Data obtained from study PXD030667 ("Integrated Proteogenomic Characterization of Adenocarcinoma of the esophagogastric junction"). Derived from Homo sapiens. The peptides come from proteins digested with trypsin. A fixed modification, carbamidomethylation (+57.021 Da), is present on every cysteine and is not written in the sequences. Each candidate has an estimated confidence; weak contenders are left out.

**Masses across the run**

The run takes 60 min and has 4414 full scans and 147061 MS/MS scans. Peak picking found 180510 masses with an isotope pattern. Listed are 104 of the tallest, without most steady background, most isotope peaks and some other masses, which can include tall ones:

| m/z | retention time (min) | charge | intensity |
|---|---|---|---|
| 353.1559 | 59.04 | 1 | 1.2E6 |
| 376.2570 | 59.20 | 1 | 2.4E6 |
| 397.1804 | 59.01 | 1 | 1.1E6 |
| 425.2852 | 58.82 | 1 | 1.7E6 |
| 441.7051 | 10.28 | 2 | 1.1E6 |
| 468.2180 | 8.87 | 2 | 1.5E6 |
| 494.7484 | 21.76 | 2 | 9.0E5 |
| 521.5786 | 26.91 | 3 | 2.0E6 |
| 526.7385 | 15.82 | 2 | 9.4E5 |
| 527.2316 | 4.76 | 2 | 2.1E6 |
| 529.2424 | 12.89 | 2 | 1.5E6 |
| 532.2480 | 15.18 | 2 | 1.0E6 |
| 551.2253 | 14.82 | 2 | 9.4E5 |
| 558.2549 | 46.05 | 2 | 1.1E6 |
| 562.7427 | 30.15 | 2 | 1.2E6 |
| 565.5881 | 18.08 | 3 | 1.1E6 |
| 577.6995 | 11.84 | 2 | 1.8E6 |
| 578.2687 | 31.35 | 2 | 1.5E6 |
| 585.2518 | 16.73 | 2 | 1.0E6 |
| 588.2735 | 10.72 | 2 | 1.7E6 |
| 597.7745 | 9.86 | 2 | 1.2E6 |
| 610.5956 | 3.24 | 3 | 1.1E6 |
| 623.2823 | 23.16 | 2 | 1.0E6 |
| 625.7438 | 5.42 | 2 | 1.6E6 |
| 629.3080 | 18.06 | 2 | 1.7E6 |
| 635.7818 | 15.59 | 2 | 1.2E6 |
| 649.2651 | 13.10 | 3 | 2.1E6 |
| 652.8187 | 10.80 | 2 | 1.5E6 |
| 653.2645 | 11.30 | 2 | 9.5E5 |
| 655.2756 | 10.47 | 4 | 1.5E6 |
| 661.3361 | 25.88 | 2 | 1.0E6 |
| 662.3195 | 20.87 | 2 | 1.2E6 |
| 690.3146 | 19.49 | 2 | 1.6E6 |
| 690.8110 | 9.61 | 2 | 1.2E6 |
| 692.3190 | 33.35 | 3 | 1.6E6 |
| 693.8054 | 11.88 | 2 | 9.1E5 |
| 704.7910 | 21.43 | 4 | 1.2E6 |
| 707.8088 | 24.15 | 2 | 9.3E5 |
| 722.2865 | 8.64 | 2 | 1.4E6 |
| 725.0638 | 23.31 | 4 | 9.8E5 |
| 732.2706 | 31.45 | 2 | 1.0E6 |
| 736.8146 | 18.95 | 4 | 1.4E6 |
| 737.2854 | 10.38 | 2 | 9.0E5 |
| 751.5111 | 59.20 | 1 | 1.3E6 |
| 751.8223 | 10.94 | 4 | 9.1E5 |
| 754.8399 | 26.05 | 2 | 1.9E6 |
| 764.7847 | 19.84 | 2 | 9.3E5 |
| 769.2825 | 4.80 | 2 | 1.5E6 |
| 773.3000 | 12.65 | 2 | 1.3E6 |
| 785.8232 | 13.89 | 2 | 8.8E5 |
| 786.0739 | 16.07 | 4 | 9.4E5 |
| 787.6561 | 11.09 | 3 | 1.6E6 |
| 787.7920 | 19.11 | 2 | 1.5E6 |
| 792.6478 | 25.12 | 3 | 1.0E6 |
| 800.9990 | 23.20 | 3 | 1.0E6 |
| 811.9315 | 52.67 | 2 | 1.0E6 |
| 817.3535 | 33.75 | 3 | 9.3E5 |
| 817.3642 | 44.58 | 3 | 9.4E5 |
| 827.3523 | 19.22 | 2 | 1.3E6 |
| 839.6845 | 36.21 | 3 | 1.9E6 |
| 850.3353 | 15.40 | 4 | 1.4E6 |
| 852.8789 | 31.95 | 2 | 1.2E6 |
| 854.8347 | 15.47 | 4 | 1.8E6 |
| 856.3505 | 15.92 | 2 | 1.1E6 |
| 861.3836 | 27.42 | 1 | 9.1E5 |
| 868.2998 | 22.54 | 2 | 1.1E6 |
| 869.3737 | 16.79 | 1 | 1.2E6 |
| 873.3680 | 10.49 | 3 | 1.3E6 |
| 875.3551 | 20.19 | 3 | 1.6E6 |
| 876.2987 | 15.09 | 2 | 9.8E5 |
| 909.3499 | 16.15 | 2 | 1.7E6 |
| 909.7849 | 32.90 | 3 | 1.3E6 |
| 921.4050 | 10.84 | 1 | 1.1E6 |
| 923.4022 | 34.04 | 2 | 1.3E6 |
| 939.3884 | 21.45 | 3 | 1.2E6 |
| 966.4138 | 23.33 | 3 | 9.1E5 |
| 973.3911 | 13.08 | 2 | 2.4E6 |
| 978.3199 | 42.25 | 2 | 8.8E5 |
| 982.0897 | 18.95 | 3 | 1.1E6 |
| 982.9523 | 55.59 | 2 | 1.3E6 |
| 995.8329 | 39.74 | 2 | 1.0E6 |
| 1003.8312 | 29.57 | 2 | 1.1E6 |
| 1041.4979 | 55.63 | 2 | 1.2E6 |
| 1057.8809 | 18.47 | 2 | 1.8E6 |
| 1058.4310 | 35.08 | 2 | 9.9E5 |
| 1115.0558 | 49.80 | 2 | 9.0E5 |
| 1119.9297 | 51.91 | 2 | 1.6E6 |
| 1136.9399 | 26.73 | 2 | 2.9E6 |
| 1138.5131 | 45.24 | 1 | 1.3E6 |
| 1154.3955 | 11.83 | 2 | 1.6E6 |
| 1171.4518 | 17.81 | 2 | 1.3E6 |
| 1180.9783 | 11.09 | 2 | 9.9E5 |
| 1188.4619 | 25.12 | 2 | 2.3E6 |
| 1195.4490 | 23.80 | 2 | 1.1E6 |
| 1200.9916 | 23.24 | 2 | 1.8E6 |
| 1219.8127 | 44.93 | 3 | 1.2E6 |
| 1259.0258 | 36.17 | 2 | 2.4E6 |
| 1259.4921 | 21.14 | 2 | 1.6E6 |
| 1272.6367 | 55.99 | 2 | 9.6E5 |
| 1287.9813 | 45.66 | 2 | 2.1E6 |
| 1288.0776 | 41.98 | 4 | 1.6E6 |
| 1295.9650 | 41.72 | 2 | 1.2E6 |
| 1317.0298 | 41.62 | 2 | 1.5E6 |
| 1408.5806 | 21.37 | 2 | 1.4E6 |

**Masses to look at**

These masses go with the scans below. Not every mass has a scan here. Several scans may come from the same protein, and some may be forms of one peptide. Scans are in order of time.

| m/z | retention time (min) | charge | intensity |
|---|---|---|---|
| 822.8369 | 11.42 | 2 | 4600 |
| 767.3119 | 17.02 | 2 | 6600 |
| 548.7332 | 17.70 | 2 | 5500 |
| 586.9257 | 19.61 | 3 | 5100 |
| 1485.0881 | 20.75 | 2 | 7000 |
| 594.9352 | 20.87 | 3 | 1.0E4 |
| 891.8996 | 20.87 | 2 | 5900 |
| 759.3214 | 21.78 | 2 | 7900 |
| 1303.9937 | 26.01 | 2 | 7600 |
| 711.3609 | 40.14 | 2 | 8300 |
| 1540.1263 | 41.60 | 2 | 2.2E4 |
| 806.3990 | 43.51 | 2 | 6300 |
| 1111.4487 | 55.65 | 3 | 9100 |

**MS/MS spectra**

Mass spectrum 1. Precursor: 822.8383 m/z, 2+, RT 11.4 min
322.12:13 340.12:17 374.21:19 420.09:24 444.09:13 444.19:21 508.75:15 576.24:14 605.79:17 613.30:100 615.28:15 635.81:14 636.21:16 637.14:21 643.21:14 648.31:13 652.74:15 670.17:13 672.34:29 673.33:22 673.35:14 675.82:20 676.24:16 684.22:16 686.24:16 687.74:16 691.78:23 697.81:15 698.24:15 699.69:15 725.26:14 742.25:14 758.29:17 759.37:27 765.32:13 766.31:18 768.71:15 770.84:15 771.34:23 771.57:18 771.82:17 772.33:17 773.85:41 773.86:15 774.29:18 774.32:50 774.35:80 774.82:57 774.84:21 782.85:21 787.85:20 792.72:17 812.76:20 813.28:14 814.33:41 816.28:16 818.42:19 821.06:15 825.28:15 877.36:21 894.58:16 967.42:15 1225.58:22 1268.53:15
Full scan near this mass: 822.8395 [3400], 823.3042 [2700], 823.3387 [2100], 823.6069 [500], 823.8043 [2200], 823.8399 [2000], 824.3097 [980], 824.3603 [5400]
Putative peptide: DHS[Phospho]PPSQGSPGNSAAR
Probability correct: 0.90
From: Protein Dok-7 (DOK7, Q18PE1)
Assignments:
322.12 13 b3-H3PO4
340.12 17 ?
374.21 19 ?
420.09 24 b3
444.09 13 ?
444.19 21 ?
508.75 15 ?
576.24 14 ?
605.79 17 ?
613.30 100 y13 2+
615.28 15 ?
635.81 14 ?
636.21 16 ?
637.14 21 ?
643.21 14 ?
648.31 13 ?
652.74 15 ?
670.17 13 ?
672.34 29 y7
673.33 22 ?
673.35 14 ?
675.82 20 ?
676.24 16 ?
684.22 16 ?
686.24 16 ?
687.74 16 ?
691.78 23 ?
697.81 15 ?
698.24 15 ?
699.69 15 ?
725.26 14 ?
742.25 14 ?
758.29 17 ?
759.37 27 y8
765.32 13 y15 2+
766.31 18 ?
768.71 15 ?
770.84 15 ?
771.34 23 ?
771.57 18 ?
771.82 17 ?
772.33 17 ?
773.85 41 precursor-H3PO4 2+
773.86 15 ?
774.29 18 ?
774.32 50 ?
774.35 80 ?
774.82 57 ?
774.84 21 ?
782.85 21 ?
787.85 20 ?
792.72 17 ?
812.76 20 ?
813.28 14 ?
814.33 41 precursor-NH3 2+
816.28 16 ?
818.42 19 ?
821.06 15 ?
825.28 15 ?
877.36 21 ?
894.58 16 ?
967.42 15 ?
1225.58 22 y13
1268.53 15 ?

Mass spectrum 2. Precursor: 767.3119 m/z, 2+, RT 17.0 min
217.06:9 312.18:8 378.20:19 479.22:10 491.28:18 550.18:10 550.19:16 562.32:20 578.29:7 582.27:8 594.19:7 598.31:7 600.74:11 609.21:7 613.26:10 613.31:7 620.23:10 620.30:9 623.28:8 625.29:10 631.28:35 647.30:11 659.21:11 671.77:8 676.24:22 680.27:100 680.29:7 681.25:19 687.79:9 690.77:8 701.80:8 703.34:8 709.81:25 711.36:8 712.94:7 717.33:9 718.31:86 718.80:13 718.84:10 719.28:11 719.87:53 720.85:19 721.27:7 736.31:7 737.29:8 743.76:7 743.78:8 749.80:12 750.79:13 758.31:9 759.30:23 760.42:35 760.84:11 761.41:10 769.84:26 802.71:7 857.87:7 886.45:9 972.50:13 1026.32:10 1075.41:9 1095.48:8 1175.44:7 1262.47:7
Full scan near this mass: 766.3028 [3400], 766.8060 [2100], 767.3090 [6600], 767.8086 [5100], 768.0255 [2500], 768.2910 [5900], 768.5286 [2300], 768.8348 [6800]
Putative peptide: SSM[Oxidation]NNGS[Phospho]PTALSGSK
Probability correct: 0.90
From: Rho GTPase-activating protein 24 (ARHGAP24, Q8N264)
Assignments:
217.06 9 ?
312.18 8 ?
378.20 19 y4
479.22 10 ?
491.28 18 y5
550.18 10 ?
550.19 16 b5
562.32 20 y6
578.29 7 ?
582.27 8 ?
594.19 7 ?
598.31 7 ?
600.74 11 ?
609.21 7 ?
613.26 10 ?
613.31 7 ?
620.23 10 ?
620.30 9 ?
623.28 8 ?
625.29 10 ?
631.28 35 ?
647.30 11 ?
659.21 11 ?
671.77 8 y13-NH3 2+
676.24 22 b7-H3PO4
680.27 100 ?
680.29 7 y13 2+
681.25 19 ?
687.79 9 ?
690.77 8 ?
701.80 8 ?
703.34 8 ?
709.81 25 ?
711.36 8 ?
712.94 7 ?
717.33 9 ?
718.31 86 ?
718.80 13 ?
718.84 10 ?
719.28 11 ?
719.87 53 ?
720.85 19 ?
721.27 7 ?
736.31 7 ?
737.29 8 ?
743.76 7 ?
743.78 8 ?
749.80 12 ?
750.79 13 ?
758.31 9 precursor-H2O 2+
759.30 23 ?
760.42 35 y8
760.84 11 ?
761.41 10 ?
769.84 26 ?
802.71 7 ?
857.87 7 ?
886.45 9 y10-H3PO4
972.50 13 ?
1026.32 10 b10-NH3
1075.41 9 ?
1095.48 8 ?
1175.44 7 ?
1262.47 7 ?

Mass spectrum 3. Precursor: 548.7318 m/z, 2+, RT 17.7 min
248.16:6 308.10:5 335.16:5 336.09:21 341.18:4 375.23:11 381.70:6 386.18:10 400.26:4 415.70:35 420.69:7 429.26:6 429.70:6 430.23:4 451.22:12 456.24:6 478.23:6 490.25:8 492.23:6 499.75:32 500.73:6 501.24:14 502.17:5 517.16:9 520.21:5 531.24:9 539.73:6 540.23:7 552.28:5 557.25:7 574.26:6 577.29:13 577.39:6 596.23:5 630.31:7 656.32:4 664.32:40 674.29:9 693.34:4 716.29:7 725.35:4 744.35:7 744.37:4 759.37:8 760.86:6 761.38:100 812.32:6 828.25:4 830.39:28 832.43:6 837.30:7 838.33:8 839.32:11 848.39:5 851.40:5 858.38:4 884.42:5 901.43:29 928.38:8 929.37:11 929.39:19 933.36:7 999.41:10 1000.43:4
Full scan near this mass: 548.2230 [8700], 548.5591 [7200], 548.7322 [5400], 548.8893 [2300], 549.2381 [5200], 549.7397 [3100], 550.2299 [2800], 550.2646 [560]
Putative peptide: PAS[Phospho]PSSDSLR
Probability correct: 0.99
From: Isoform 5 of [F-actin]-monooxygenase MICAL3 (MICAL3, Q7RTP6-5)
Assignments:
248.16 6 ?
308.10 5 a3
335.16 5 ?
336.09 21 b3
341.18 4 ?
375.23 11 y3
381.70 6 ?
386.18 10 ?
400.26 4 ?
415.70 35 y8-H3PO4 2+
420.69 7 ?
429.26 6 ?
429.70 6 ?
430.23 4 ?
451.22 12 y9-H3PO4 2+
456.24 6 ?
478.23 6 ?
490.25 8 y4
492.23 6 ?
499.75 32 precursor-H3PO4 2+
500.73 6 ?
501.24 14 ?
502.17 5 b5-H2O
517.16 9 ?
520.21 5 ?
531.24 9 ?
539.73 6 precursor-H2O 2+
540.23 7 precursor-NH3 2+
552.28 5 ?
557.25 7 ?
574.26 6 ?
577.29 13 y5
577.39 6 ?
596.23 5 ?
630.31 7 ?
656.32 4 ?
664.32 40 y6
674.29 9 ?
693.34 4 ?
716.29 7 ?
725.35 4 ?
744.35 7 y7-NH3
744.37 4 ?
759.37 8 ?
760.86 6 ?
761.38 100 y7
812.32 6 ?
828.25 4 ?
830.39 28 y8-H3PO4
832.43 6 ?
837.30 7 ?
838.33 8 ?
839.32 11 ?
848.39 5 ?
851.40 5 ?
858.38 4 ?
884.42 5 ?
901.43 29 y9-H3PO4
928.38 8 y8
929.37 11 ?
929.39 19 ?
933.36 7 ?
999.41 10 y9
1000.43 4 ?

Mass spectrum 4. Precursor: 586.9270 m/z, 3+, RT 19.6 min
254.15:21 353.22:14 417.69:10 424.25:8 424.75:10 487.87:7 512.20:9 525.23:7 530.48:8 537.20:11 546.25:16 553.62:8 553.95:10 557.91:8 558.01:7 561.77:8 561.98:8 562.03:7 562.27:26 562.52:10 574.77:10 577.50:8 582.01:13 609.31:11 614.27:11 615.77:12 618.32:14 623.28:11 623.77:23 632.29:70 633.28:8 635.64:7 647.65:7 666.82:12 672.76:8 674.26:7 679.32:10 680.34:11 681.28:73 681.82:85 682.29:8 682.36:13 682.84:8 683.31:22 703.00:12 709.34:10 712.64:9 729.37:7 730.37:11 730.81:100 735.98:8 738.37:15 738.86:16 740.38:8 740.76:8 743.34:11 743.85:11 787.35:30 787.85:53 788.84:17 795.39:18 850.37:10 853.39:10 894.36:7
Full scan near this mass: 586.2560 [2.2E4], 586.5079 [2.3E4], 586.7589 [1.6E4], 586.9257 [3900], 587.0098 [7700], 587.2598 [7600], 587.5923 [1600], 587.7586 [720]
Putative peptide: ANIVDQSHLHDS[Phospho]SQK
Probability correct: 0.60
Alternative assignments: ANIVDQSHLHDSS[Phospho]QK, probability 0.40
Same sequence; the site is what is uncertain.
From: Phosphoinositide 3-kinase regulatory subunit 4 (PIK3R4, Q99570)
Assignments, assuming the first:
254.15 21 ?
353.22 14 ?
417.69 10 ?
424.25 8 ?
424.75 10 ?
487.87 7 ?
512.20 9 ?
525.23 7 y13 3+
530.48 8 ?
537.20 11 ?
546.25 16 y5-H3PO4
553.62 8 ?
553.95 10 ?
557.91 8 ?
558.01 7 ?
561.77 8 ?
561.98 8 ?
562.03 7 ?
562.27 26 ?
562.52 10 ?
574.77 10 y10-H3PO4 2+
577.50 8 ?
582.01 13 ?
609.31 11 ?
614.27 11 ?
615.77 12 ?
618.32 14 ?
623.28 11 ?
623.77 23 y10 2+
632.29 70 y11-H3PO4 2+
633.28 8 ?
635.64 7 ?
647.65 7 ?
666.82 12 ?
672.76 8 y11-NH3 2+
674.26 7 ?
679.32 10 ?
680.34 11 ?
681.28 73 y11 2+
681.82 85 y12-H3PO4 2+
682.29 8 ?
682.36 13 ?
682.84 8 ?
683.31 22 y6-H3PO4
703.00 12 ?
709.34 10 ?
712.64 9 ?
729.37 7 ?
730.37 11 ?
730.81 100 y12 2+
735.98 8 ?
738.37 15 y13-H3PO4 2+
738.86 16 y13-H3PO4 2+ 13C
740.38 8 ?
740.76 8 ?
743.34 11 ?
743.85 11 ?
787.35 30 y13 2+
787.85 53 y13 2+ 13C
788.84 17 ?
795.39 18 y14-H3PO4 2+
850.37 10 ?
853.39 10 ?
894.36 7 y7

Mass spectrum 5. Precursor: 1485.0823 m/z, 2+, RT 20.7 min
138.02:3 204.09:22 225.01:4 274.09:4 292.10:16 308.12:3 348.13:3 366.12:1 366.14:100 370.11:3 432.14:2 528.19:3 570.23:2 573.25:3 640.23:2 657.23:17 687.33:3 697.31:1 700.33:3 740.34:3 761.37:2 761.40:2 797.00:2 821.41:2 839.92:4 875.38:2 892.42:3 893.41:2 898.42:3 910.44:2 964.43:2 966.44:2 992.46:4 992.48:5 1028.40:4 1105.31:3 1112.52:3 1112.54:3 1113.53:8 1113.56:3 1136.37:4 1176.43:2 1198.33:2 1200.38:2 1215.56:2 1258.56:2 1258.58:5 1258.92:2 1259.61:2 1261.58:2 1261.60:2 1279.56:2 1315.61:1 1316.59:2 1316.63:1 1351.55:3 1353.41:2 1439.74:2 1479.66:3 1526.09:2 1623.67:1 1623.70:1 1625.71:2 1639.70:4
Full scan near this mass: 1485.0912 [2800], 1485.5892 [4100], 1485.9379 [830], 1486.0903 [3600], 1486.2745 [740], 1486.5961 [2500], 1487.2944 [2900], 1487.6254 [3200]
Putative peptide: AHFYLESTGICEACHQS[Phospho]CFRCAGK
Probability correct: 0.60
Alternative assignments: anything else, probability 0.40
From: Extracellular matrix organizing protein FRAS1 (FRAS1, Q86XX4), if the peptide is right
Assignments:
138.02 3 ?
204.09 22 ?
225.01 4 ?
274.09 4 ?
292.10 16 ?
308.12 3 ?
348.13 3 ?
366.12 1 ?
366.14 100 ?
370.11 3 ?
432.14 2 ?
528.19 3 ?
570.23 2 ?
573.25 3 ?
640.23 2 ?
657.23 17 ?
687.33 3 ?
697.31 1 ?
700.33 3 ?
740.34 3 b13 2+
761.37 2 b6
761.40 2 ?
797.00 2 ?
821.41 2 ?
839.92 4 ?
875.38 2 ?
892.42 3 ?
893.41 2 ?
898.42 3 y7
910.44 2 ?
964.43 2 ?
966.44 2 ?
992.46 4 ?
992.48 5 ?
1028.40 4 ?
1105.31 3 ?
1112.52 3 ?
1112.54 3 ?
1113.53 8 ?
1113.56 3 ?
1136.37 4 ?
1176.43 2 y9-NH3
1198.33 2 ?
1200.38 2 ?
1215.56 2 ?
1258.56 2 ?
1258.58 5 ?
1258.92 2 ?
1259.61 2 ?
1261.58 2 b11-H2O
1261.60 2 ?
1279.56 2 b11
1315.61 1 ?
1316.59 2 ?
1316.63 1 ?
1351.55 3 ?
1353.41 2 ?
1439.74 2 ?
1479.66 3 b13
1526.09 2 ?
1623.67 1 ?
1623.70 1 ?
1625.71 2 ?
1639.70 4 b14

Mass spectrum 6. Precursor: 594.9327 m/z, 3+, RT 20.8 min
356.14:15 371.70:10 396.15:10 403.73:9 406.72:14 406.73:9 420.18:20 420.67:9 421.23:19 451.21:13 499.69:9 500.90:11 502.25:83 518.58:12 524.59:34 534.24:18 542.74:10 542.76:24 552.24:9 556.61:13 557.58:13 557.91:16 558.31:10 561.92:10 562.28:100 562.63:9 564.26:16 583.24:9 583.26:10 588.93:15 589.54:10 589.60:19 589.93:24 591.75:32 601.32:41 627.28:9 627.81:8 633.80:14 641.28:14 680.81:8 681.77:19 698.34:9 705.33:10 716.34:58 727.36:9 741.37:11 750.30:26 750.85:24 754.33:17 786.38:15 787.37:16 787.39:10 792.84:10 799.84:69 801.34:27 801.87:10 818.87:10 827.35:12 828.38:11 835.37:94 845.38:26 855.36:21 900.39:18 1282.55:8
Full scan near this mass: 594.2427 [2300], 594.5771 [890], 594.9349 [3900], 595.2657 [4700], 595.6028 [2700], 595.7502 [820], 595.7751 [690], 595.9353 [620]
Putative peptide: IAVHHNS[Phospho]VEDVPEEK
Probability correct: 0.99
From: Zinc fingers and homeoboxes protein 1 (ZHX1, Q9UKY1)
Assignments:
356.14 15 int PEE
371.70 10 ?
396.15 10 ?
403.73 9 ?
406.72 14 ?
406.73 9 ?
420.18 20 b7 2+
420.67 9 ?
421.23 19 ?
451.21 13 ?
499.69 9 ?
500.90 11 ?
502.25 83 y4
518.58 12 ?
524.59 34 ?
534.24 18 b9 2+
542.74 10 ?
542.76 24 b10-H3PO4 2+
552.24 9 ?
556.61 13 ?
557.58 13 ?
557.91 16 ?
558.31 10 b5
561.92 10 ?
562.28 100 precursor-H3PO4 3+
562.63 9 ?
564.26 16 y10-H3PO4 2+
583.24 9 b10-NH3 2+
583.26 10 ?
588.93 15 precursor-H2O 3+
589.54 10 ?
589.60 19 ?
589.93 24 ?
591.75 32 b10 2+
601.32 41 y5
627.28 9 ?
627.81 8 ?
633.80 14 ?
641.28 14 b11 2+
680.81 8 b12-H2O 2+
681.77 19 y11 2+
698.34 9 y6-H2O
705.33 10 b13-H3PO4 2+
716.34 58 y6
727.36 9 ?
741.37 11 b7-H3PO4
750.30 26 y12 2+
750.85 24 y13-H3PO4 2+
754.33 17 b13 2+
786.38 15 y14-H3PO4 2+
787.37 16 ?
787.39 10 ?
792.84 10 ?
799.84 69 y13 2+
801.34 27 ?
801.87 10 ?
818.87 10 b14 2+
827.35 12 ?
828.38 11 ?
835.37 94 y14 2+
845.38 26 y7
855.36 21 ?
900.39 18 ?
1282.55 8 ?

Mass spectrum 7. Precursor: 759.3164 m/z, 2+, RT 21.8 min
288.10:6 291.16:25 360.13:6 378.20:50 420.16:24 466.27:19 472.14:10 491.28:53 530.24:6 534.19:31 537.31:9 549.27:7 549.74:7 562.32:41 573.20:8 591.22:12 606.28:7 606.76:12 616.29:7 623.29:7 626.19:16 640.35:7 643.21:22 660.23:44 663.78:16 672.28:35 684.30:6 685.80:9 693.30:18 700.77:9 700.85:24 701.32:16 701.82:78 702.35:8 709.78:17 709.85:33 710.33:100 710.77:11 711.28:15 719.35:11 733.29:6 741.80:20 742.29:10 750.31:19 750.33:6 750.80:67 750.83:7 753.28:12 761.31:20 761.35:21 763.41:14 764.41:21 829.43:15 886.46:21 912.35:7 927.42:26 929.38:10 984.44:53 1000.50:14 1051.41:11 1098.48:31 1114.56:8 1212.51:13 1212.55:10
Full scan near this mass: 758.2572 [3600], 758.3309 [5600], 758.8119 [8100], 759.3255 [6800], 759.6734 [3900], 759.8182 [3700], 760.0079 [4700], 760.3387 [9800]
Against scan 2, this peptide measures about 15.99 Da lighter. Shared peaks include scan 2's y4, y5 and y6. Shifted by that mass, divided by the ion's charge: that scan's b5 to 534.19, y13 2+ to 672.28.
Putative peptide: SSMNNGS[Phospho]PTALSGSK
Probability correct: 0.95
From: Rho GTPase-activating protein 24 (ARHGAP24, Q8N264)
Assignments:
288.10 6 b3-H2O
291.16 25 y3
360.13 6 int MNN
378.20 50 y4
420.16 24 b4
466.27 19 ?
472.14 10 ?
491.28 53 y5
530.24 6 ?
534.19 31 b5
537.31 9 ?
549.27 7 ?
549.74 7 y11 2+
562.32 41 y6
573.20 8 b6-H2O
591.22 12 b6
606.28 7 ?
606.76 12 y12 2+
616.29 7 ?
623.29 7 y13-H3PO4 2+
626.19 16 ?
640.35 7 ?
643.21 22 ?
660.23 44 b7-H3PO4
663.78 16 ?
672.28 35 y13 2+
684.30 6 ?
685.80 9 ?
693.30 18 ?
700.77 9 ?
700.85 24 ?
701.32 16 ?
701.82 78 ?
702.35 8 ?
709.78 17 ?
709.85 33 ?
710.33 100 precursor-H3PO4 2+
710.77 11 ?
711.28 15 ?
719.35 11 ?
733.29 6 ?
741.80 20 ?
742.29 10 ?
750.31 19 precursor-H2O 2+
750.33 6 ?
750.80 67 precursor-NH3 2+
750.83 7 ?
753.28 12 ?
761.31 20 ?
761.35 21 ?
763.41 14 ?
764.41 21 ?
829.43 15 ?
886.46 21 y10-H3PO4
912.35 7 ?
927.42 26 y9
929.38 10 b10-H3PO4
984.44 53 y10
1000.50 14 y11-H3PO4
1051.41 11 ?
1098.48 31 y11
1114.56 8 ?
1212.51 13 ?
1212.55 10 ?

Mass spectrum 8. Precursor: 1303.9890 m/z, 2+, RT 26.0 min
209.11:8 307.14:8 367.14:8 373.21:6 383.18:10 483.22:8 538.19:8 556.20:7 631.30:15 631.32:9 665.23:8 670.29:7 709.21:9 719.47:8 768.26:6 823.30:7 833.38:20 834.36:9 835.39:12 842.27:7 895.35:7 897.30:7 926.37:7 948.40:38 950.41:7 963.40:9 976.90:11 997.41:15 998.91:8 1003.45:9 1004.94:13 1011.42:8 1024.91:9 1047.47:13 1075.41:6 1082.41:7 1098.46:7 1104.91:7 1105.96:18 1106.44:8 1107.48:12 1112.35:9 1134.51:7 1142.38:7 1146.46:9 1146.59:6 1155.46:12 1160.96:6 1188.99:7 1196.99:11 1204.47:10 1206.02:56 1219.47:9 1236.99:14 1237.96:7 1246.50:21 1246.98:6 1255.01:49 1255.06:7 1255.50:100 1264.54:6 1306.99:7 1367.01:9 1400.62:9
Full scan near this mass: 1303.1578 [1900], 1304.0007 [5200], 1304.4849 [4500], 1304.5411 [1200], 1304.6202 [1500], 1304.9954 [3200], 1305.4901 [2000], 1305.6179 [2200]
Putative peptide: AES[Phospho]ISS[Phospho]DEEVHESVDSDNQQNK
Probability correct: 0.30
Alternative assignments: AES[Phospho]IS[Phospho]SDEEVHESVDSDNQQNK, probability 0.30; AESIS[Phospho]S[Phospho]DEEVHESVDSDNQQNK, probability 0.30
Same sequence; the site is what is uncertain.
From: Zinc fingers and homeoboxes protein 1 (ZHX1, Q9UKY1)
Assignments, assuming the first:
209.11 8 ?
307.14 8 ?
367.14 8 ?
373.21 6 ?
383.18 10 b4-H3PO4
483.22 8 ?
538.19 8 ?
556.20 7 ?
631.30 15 ?
631.32 9 y5
665.23 8 ?
670.29 7 ?
709.21 9 ?
719.47 8 ?
768.26 6 ?
823.30 7 ?
833.38 20 y7
834.36 9 ?
835.39 12 ?
842.27 7 ?
895.35 7 ?
897.30 7 ?
926.37 7 ?
948.40 38 y8
950.41 7 ?
963.40 9 ?
976.90 11 ?
997.41 15 ?
998.91 8 ?
1003.45 9 ?
1004.94 13 ?
1011.42 8 ?
1024.91 9 ?
1047.47 13 y9
1075.41 6 ?
1082.41 7 ?
1098.46 7 ?
1104.91 7 ?
1105.96 18 ?
1106.44 8 ?
1107.48 12 ?
1112.35 9 ?
1134.51 7 y10
1142.38 7 ?
1146.46 9 ?
1146.59 6 ?
1155.46 12 ?
1160.96 6 ?
1188.99 7 ?
1196.99 11 ?
1204.47 10 ?
1206.02 56 ?
1219.47 9 y21-H3PO4 2+
1236.99 14 ?
1237.96 7 ?
1246.50 21 y11-NH3
1246.98 6 ?
1255.01 49 precursor-H3PO4 2+
1255.06 7 ?
1255.50 100 precursor-H3PO4 2+ 13C
1264.54 6 ?
1306.99 7 ?
1367.01 9 ?
1400.62 9 y12

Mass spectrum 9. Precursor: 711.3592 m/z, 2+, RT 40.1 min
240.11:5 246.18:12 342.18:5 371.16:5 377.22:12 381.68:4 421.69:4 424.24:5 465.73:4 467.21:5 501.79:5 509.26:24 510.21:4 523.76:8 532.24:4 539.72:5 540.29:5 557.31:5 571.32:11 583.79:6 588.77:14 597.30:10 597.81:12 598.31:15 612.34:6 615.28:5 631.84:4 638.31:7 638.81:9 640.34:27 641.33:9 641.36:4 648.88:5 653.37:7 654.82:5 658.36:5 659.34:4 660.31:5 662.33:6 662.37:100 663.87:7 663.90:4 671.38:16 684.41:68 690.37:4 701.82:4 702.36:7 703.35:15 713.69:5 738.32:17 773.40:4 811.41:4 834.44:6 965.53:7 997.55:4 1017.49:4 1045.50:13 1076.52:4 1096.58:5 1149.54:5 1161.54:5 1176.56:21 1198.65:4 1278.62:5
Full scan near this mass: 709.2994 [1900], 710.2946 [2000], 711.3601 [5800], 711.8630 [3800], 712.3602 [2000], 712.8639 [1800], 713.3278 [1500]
Putative peptide: LDVSRS[Phospho]PPLMVK
Probability correct: 0.98
From: Rho GTPase-activating protein 24 (ARHGAP24, Q8N264)
Assignments:
240.11 5 ?
246.18 12 y2
342.18 5 ?
371.16 5 ?
377.22 12 y3
381.68 4 ?
421.69 4 ?
424.24 5 ?
465.73 4 ?
467.21 5 ?
501.79 5 ?
509.26 24 ?
510.21 4 ?
523.76 8 ?
532.24 4 ?
539.72 5 ?
540.29 5 ?
557.31 5 ?
571.32 11 b5
583.79 6 ?
588.77 14 b10 2+
597.30 10 y10 2+
597.81 12 y10 2+ 13C
598.31 15 y10 2+ 13C2
612.34 6 ?
615.28 5 ?
631.84 4 ?
638.31 7 b11 2+
638.81 9 b11 2+ 13C
640.34 27 b6-H3PO4
641.33 9 ?
641.36 4 ?
648.88 5 ?
653.37 7 ?
654.82 5 y11 2+
658.36 5 ?
659.34 4 ?
660.31 5 ?
662.33 6 ?
662.37 100 precursor-H3PO4 2+
663.87 7 ?
663.90 4 ?
671.38 16 ?
684.41 68 y6
690.37 4 ?
701.82 4 ?
702.36 7 precursor-H2O 2+
703.35 15 ?
713.69 5 ?
738.32 17 b6
773.40 4 ?
811.41 4 ?
834.44 6 b8-H3PO4
965.53 7 ?
997.55 4 ?
1017.49 4 ?
1045.50 13 b9
1076.52 4 y9-H2O
1096.58 5 ?
1149.54 5 ?
1161.54 5 ?
1176.56 21 b10
1198.65 4 ?
1278.62 5 ?

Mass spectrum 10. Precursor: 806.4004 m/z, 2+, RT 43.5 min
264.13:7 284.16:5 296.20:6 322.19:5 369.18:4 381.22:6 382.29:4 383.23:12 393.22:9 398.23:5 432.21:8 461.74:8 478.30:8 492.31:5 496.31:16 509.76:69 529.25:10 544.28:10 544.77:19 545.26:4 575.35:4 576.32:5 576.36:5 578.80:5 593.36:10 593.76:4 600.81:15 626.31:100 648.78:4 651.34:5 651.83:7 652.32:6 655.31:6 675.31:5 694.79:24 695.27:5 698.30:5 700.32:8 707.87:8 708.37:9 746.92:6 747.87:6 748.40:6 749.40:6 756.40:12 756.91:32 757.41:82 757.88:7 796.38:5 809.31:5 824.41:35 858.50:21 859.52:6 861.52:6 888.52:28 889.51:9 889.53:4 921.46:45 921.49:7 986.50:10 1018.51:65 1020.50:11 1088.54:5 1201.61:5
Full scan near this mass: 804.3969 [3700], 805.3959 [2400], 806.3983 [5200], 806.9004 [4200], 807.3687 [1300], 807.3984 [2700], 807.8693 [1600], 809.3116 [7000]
Putative peptide: VITLS[Phospho]PPPTPPPCR
Probability correct: 0.95
From: Isoform 5 of [F-actin]-monooxygenase MICAL3 (MICAL3, Q7RTP6-5)
Assignments:
264.13 7 ?
284.16 5 ?
296.20 6 b3-H2O
322.19 5 ?
369.18 4 ?
381.22 6 ?
382.29 4 ?
383.23 12 ?
393.22 9 ?
398.23 5 ?
432.21 8 y3
461.74 8 ?
478.30 8 ?
492.31 5 ?
496.31 16 b5-H3PO4
509.76 69 y9 2+
529.25 10 y4
544.28 10 y10-H3PO4 2+
544.77 19 ?
545.26 4 ?
575.35 4 ?
576.32 5 ?
576.36 5 ?
578.80 5 ?
593.36 10 b6-H3PO4
593.76 4 ?
600.81 15 y11-H3PO4 2+
626.31 100 y5
648.78 4 ?
651.34 5 y12-H3PO4 2+
651.83 7 ?
652.32 6 ?
655.31 6 ?
675.31 5 ?
694.79 24 ?
695.27 5 ?
698.30 5 ?
700.32 8 y12 2+
707.87 8 y13-H3PO4 2+
708.37 9 y13-H3PO4 2+ 13C
746.92 6 ?
747.87 6 y13-H2O 2+
748.40 6 ?
749.40 6 ?
756.40 12 ?
756.91 32 ?
757.41 82 precursor-H3PO4 2+
757.88 7 ?
796.38 5 ?
809.31 5 ?
824.41 35 y7
858.50 21 ?
859.52 6 ?
861.52 6 ?
888.52 28 b9-H3PO4
889.51 9 ?
889.53 4 ?
921.46 45 y8
921.49 7 ?
986.50 10 b9
1018.51 65 y9
1020.50 11 ?
1088.54 5 ?
1201.61 5 ?

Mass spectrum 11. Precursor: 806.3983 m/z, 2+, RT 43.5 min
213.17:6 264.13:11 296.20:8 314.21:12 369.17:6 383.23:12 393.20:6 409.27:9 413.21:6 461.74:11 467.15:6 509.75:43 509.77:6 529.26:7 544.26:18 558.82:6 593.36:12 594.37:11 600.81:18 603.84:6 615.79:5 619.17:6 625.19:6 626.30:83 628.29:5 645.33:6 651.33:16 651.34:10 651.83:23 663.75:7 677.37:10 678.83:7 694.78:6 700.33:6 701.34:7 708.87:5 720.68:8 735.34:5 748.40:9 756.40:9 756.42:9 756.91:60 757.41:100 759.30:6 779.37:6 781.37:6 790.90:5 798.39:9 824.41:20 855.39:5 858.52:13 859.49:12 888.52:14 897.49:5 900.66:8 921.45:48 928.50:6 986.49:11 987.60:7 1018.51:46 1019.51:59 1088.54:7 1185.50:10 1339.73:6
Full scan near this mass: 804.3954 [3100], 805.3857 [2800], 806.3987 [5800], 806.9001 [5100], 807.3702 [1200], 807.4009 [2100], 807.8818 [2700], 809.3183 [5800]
The same precursor as scan 10 and at about the same time. Shared peaks include that scan's b9, y4, y5, y7, y8, y9, y9 2+ and y12 2+.
Putative peptide: VITLS[Phospho]PPPTPPPCR
Probability correct: 0.99
From: Isoform 5 of [F-actin]-monooxygenase MICAL3 (MICAL3, Q7RTP6-5)
Assignments:
213.17 6 ?
264.13 11 ?
296.20 8 b3-H2O
314.21 12 b3
369.17 6 ?
383.23 12 ?
393.20 6 ?
409.27 9 ?
413.21 6 ?
461.74 11 ?
467.15 6 ?
509.75 43 y9 2+
509.77 6 ?
529.26 7 y4
544.26 18 y10-H3PO4 2+
558.82 6 ?
593.36 12 b6-H3PO4
594.37 11 ?
600.81 18 y11-H3PO4 2+
603.84 6 ?
615.79 5 ?
619.17 6 ?
625.19 6 ?
626.30 83 y5
628.29 5 ?
645.33 6 ?
651.33 16 ?
651.34 10 y12-H3PO4 2+
651.83 23 ?
663.75 7 ?
677.37 10 ?
678.83 7 ?
694.78 6 ?
700.33 6 y12 2+
701.34 7 ?
708.87 5 ?
720.68 8 ?
735.34 5 ?
748.40 9 ?
756.40 9 ?
756.42 9 ?
756.91 60 ?
757.41 100 precursor-H3PO4 2+
759.30 6 ?
779.37 6 ?
781.37 6 ?
790.90 5 ?
798.39 9 ?
824.41 20 y7
855.39 5 ?
858.52 13 ?
859.49 12 ?
888.52 14 b9-H3PO4
897.49 5 ?
900.66 8 ?
921.45 48 y8
928.50 6 ?
986.49 11 b9
987.60 7 ?
1018.51 46 y9
1019.51 59 y9 13C
1088.54 7 ?
1185.50 10 y10
1339.73 6 b13-H3PO4

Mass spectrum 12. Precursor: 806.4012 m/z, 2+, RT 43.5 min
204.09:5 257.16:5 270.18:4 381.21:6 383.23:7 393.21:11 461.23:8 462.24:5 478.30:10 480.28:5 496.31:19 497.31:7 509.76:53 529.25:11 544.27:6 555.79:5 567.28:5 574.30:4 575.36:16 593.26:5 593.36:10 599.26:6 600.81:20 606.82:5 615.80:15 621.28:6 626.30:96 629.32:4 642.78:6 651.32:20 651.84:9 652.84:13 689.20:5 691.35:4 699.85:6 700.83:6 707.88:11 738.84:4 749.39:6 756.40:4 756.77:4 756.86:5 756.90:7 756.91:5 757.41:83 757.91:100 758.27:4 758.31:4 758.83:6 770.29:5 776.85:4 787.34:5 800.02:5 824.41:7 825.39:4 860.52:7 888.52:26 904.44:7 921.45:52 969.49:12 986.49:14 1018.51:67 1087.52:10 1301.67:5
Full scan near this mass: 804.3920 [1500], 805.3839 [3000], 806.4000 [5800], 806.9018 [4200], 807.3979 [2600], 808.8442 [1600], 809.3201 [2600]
Same precursor as scan 10 and at about the same time. The peaks in common include scan 10's b9, y4, y5, y7, y8, y9 and y9 2+.
Putative peptide: VITLS[Phospho]PPPTPPPCR
Probability correct: 0.99
From: Isoform 5 of [F-actin]-monooxygenase MICAL3 (MICAL3, Q7RTP6-5)
Assignments:
204.09 5 ?
257.16 5 ?
270.18 4 ?
381.21 6 ?
383.23 7 ?
393.21 11 int PPPT
461.23 8 y8 2+
462.24 5 ?
478.30 10 ?
480.28 5 ?
496.31 19 b5-H3PO4
497.31 7 ?
509.76 53 y9 2+
529.25 11 y4
544.27 6 y10-H3PO4 2+
555.79 5 ?
567.28 5 ?
574.30 4 ?
575.36 16 ?
593.26 5 y10 2+
593.36 10 b6-H3PO4
599.26 6 ?
600.81 20 y11-H3PO4 2+
606.82 5 ?
615.80 15 ?
621.28 6 ?
626.30 96 y5
629.32 4 ?
642.78 6 ?
651.32 20 y12-H3PO4 2+
651.84 9 ?
652.84 13 ?
689.20 5 ?
691.35 4 b6
699.85 6 ?
700.83 6 ?
707.88 11 y13-H3PO4 2+
738.84 4 ?
749.39 6 ?
756.40 4 ?
756.77 4 ?
756.86 5 y13 2+
756.90 7 ?
756.91 5 ?
757.41 83 precursor-H3PO4 2+
757.91 100 precursor-H3PO4 2+ 13C
758.27 4 ?
758.31 4 ?
758.83 6 ?
770.29 5 ?
776.85 4 ?
787.34 5 ?
800.02 5 ?
824.41 7 y7
825.39 4 ?
860.52 7 ?
888.52 26 b9-H3PO4
904.44 7 y8-NH3
921.45 52 y8
969.49 12 ?
986.49 14 b9
1018.51 67 y9
1087.52 10 y10-H3PO4
1301.67 5 y12-H3PO4

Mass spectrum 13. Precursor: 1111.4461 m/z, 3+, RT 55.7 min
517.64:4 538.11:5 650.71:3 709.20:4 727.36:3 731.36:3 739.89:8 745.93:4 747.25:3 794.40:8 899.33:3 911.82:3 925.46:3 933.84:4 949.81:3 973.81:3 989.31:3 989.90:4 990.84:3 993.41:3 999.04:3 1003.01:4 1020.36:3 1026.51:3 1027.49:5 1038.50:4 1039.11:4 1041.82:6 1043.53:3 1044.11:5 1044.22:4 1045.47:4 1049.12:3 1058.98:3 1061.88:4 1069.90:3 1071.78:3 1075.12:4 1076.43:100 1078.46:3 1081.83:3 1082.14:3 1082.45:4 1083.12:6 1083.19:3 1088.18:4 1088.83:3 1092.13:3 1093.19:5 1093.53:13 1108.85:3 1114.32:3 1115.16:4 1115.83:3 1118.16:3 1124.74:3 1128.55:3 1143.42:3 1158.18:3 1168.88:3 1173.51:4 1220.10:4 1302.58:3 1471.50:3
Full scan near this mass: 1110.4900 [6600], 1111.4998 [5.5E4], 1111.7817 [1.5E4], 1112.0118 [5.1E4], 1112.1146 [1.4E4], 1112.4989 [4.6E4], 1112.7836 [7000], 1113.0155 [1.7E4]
Putative peptide: unknown

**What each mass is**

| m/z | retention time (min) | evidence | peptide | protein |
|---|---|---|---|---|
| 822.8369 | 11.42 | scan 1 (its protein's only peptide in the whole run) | DHS[Phospho]PPSQGSPGNSAAR | DOK7 (rests on one peptide) |
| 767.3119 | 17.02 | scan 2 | SSM[Oxidation]NNGS[Phospho]PTALSGSK | ARHGAP24 |
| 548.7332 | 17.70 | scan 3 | PAS[Phospho]PSSDSLR | MICAL3 |
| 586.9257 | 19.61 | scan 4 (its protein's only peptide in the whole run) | ANIVDQSHLHDS[Phospho]SQK (site uncertain) | PIK3R4 (rests on one peptide) |
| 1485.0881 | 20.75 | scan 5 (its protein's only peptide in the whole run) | AHFYLESTGICEACHQS[Phospho]CFRCAGK (uncertain) | FRAS1, if the peptide is right (rests on one peptide) |
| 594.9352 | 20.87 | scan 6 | IAVHHNS[Phospho]VEDVPEEK | ZHX1 |
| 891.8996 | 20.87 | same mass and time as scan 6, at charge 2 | IAVHHNS[Phospho]VEDVPEEK | ZHX1 |
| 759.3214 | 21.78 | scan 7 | SSMNNGS[Phospho]PTALSGSK | ARHGAP24 |
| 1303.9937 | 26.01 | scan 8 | AES[Phospho]ISS[Phospho]DEEVHESVDSDNQQNK (site uncertain) | ZHX1 |
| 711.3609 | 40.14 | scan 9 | LDVSRS[Phospho]PPLMVK | ARHGAP24 |
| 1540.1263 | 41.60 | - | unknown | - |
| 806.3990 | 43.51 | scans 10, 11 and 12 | VITLS[Phospho]PPPTPPPCR | MICAL3 |
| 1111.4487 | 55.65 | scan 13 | unknown | - |

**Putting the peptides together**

- Scans 2, 7 and 9: 2 peptides of Rho GTPase-activating protein 24 (ARHGAP24, Q8N264). These scans cover residues 385-399 and 410-421 of its 748 residues.
- Scans 3, 10, 11 and 12: 2 peptides of Isoform 5 of [F-actin]-monooxygenase MICAL3 (MICAL3, Q7RTP6-5). These scans cover residues 761-774 and 825-834 of its 1073 residues.
- Scans 6 and 8: 2 peptides of Zinc fingers and homeoboxes protein 1 (ZHX1, Q9UKY1). These scans cover residues 43-64 and 196-210 of its 873 residues.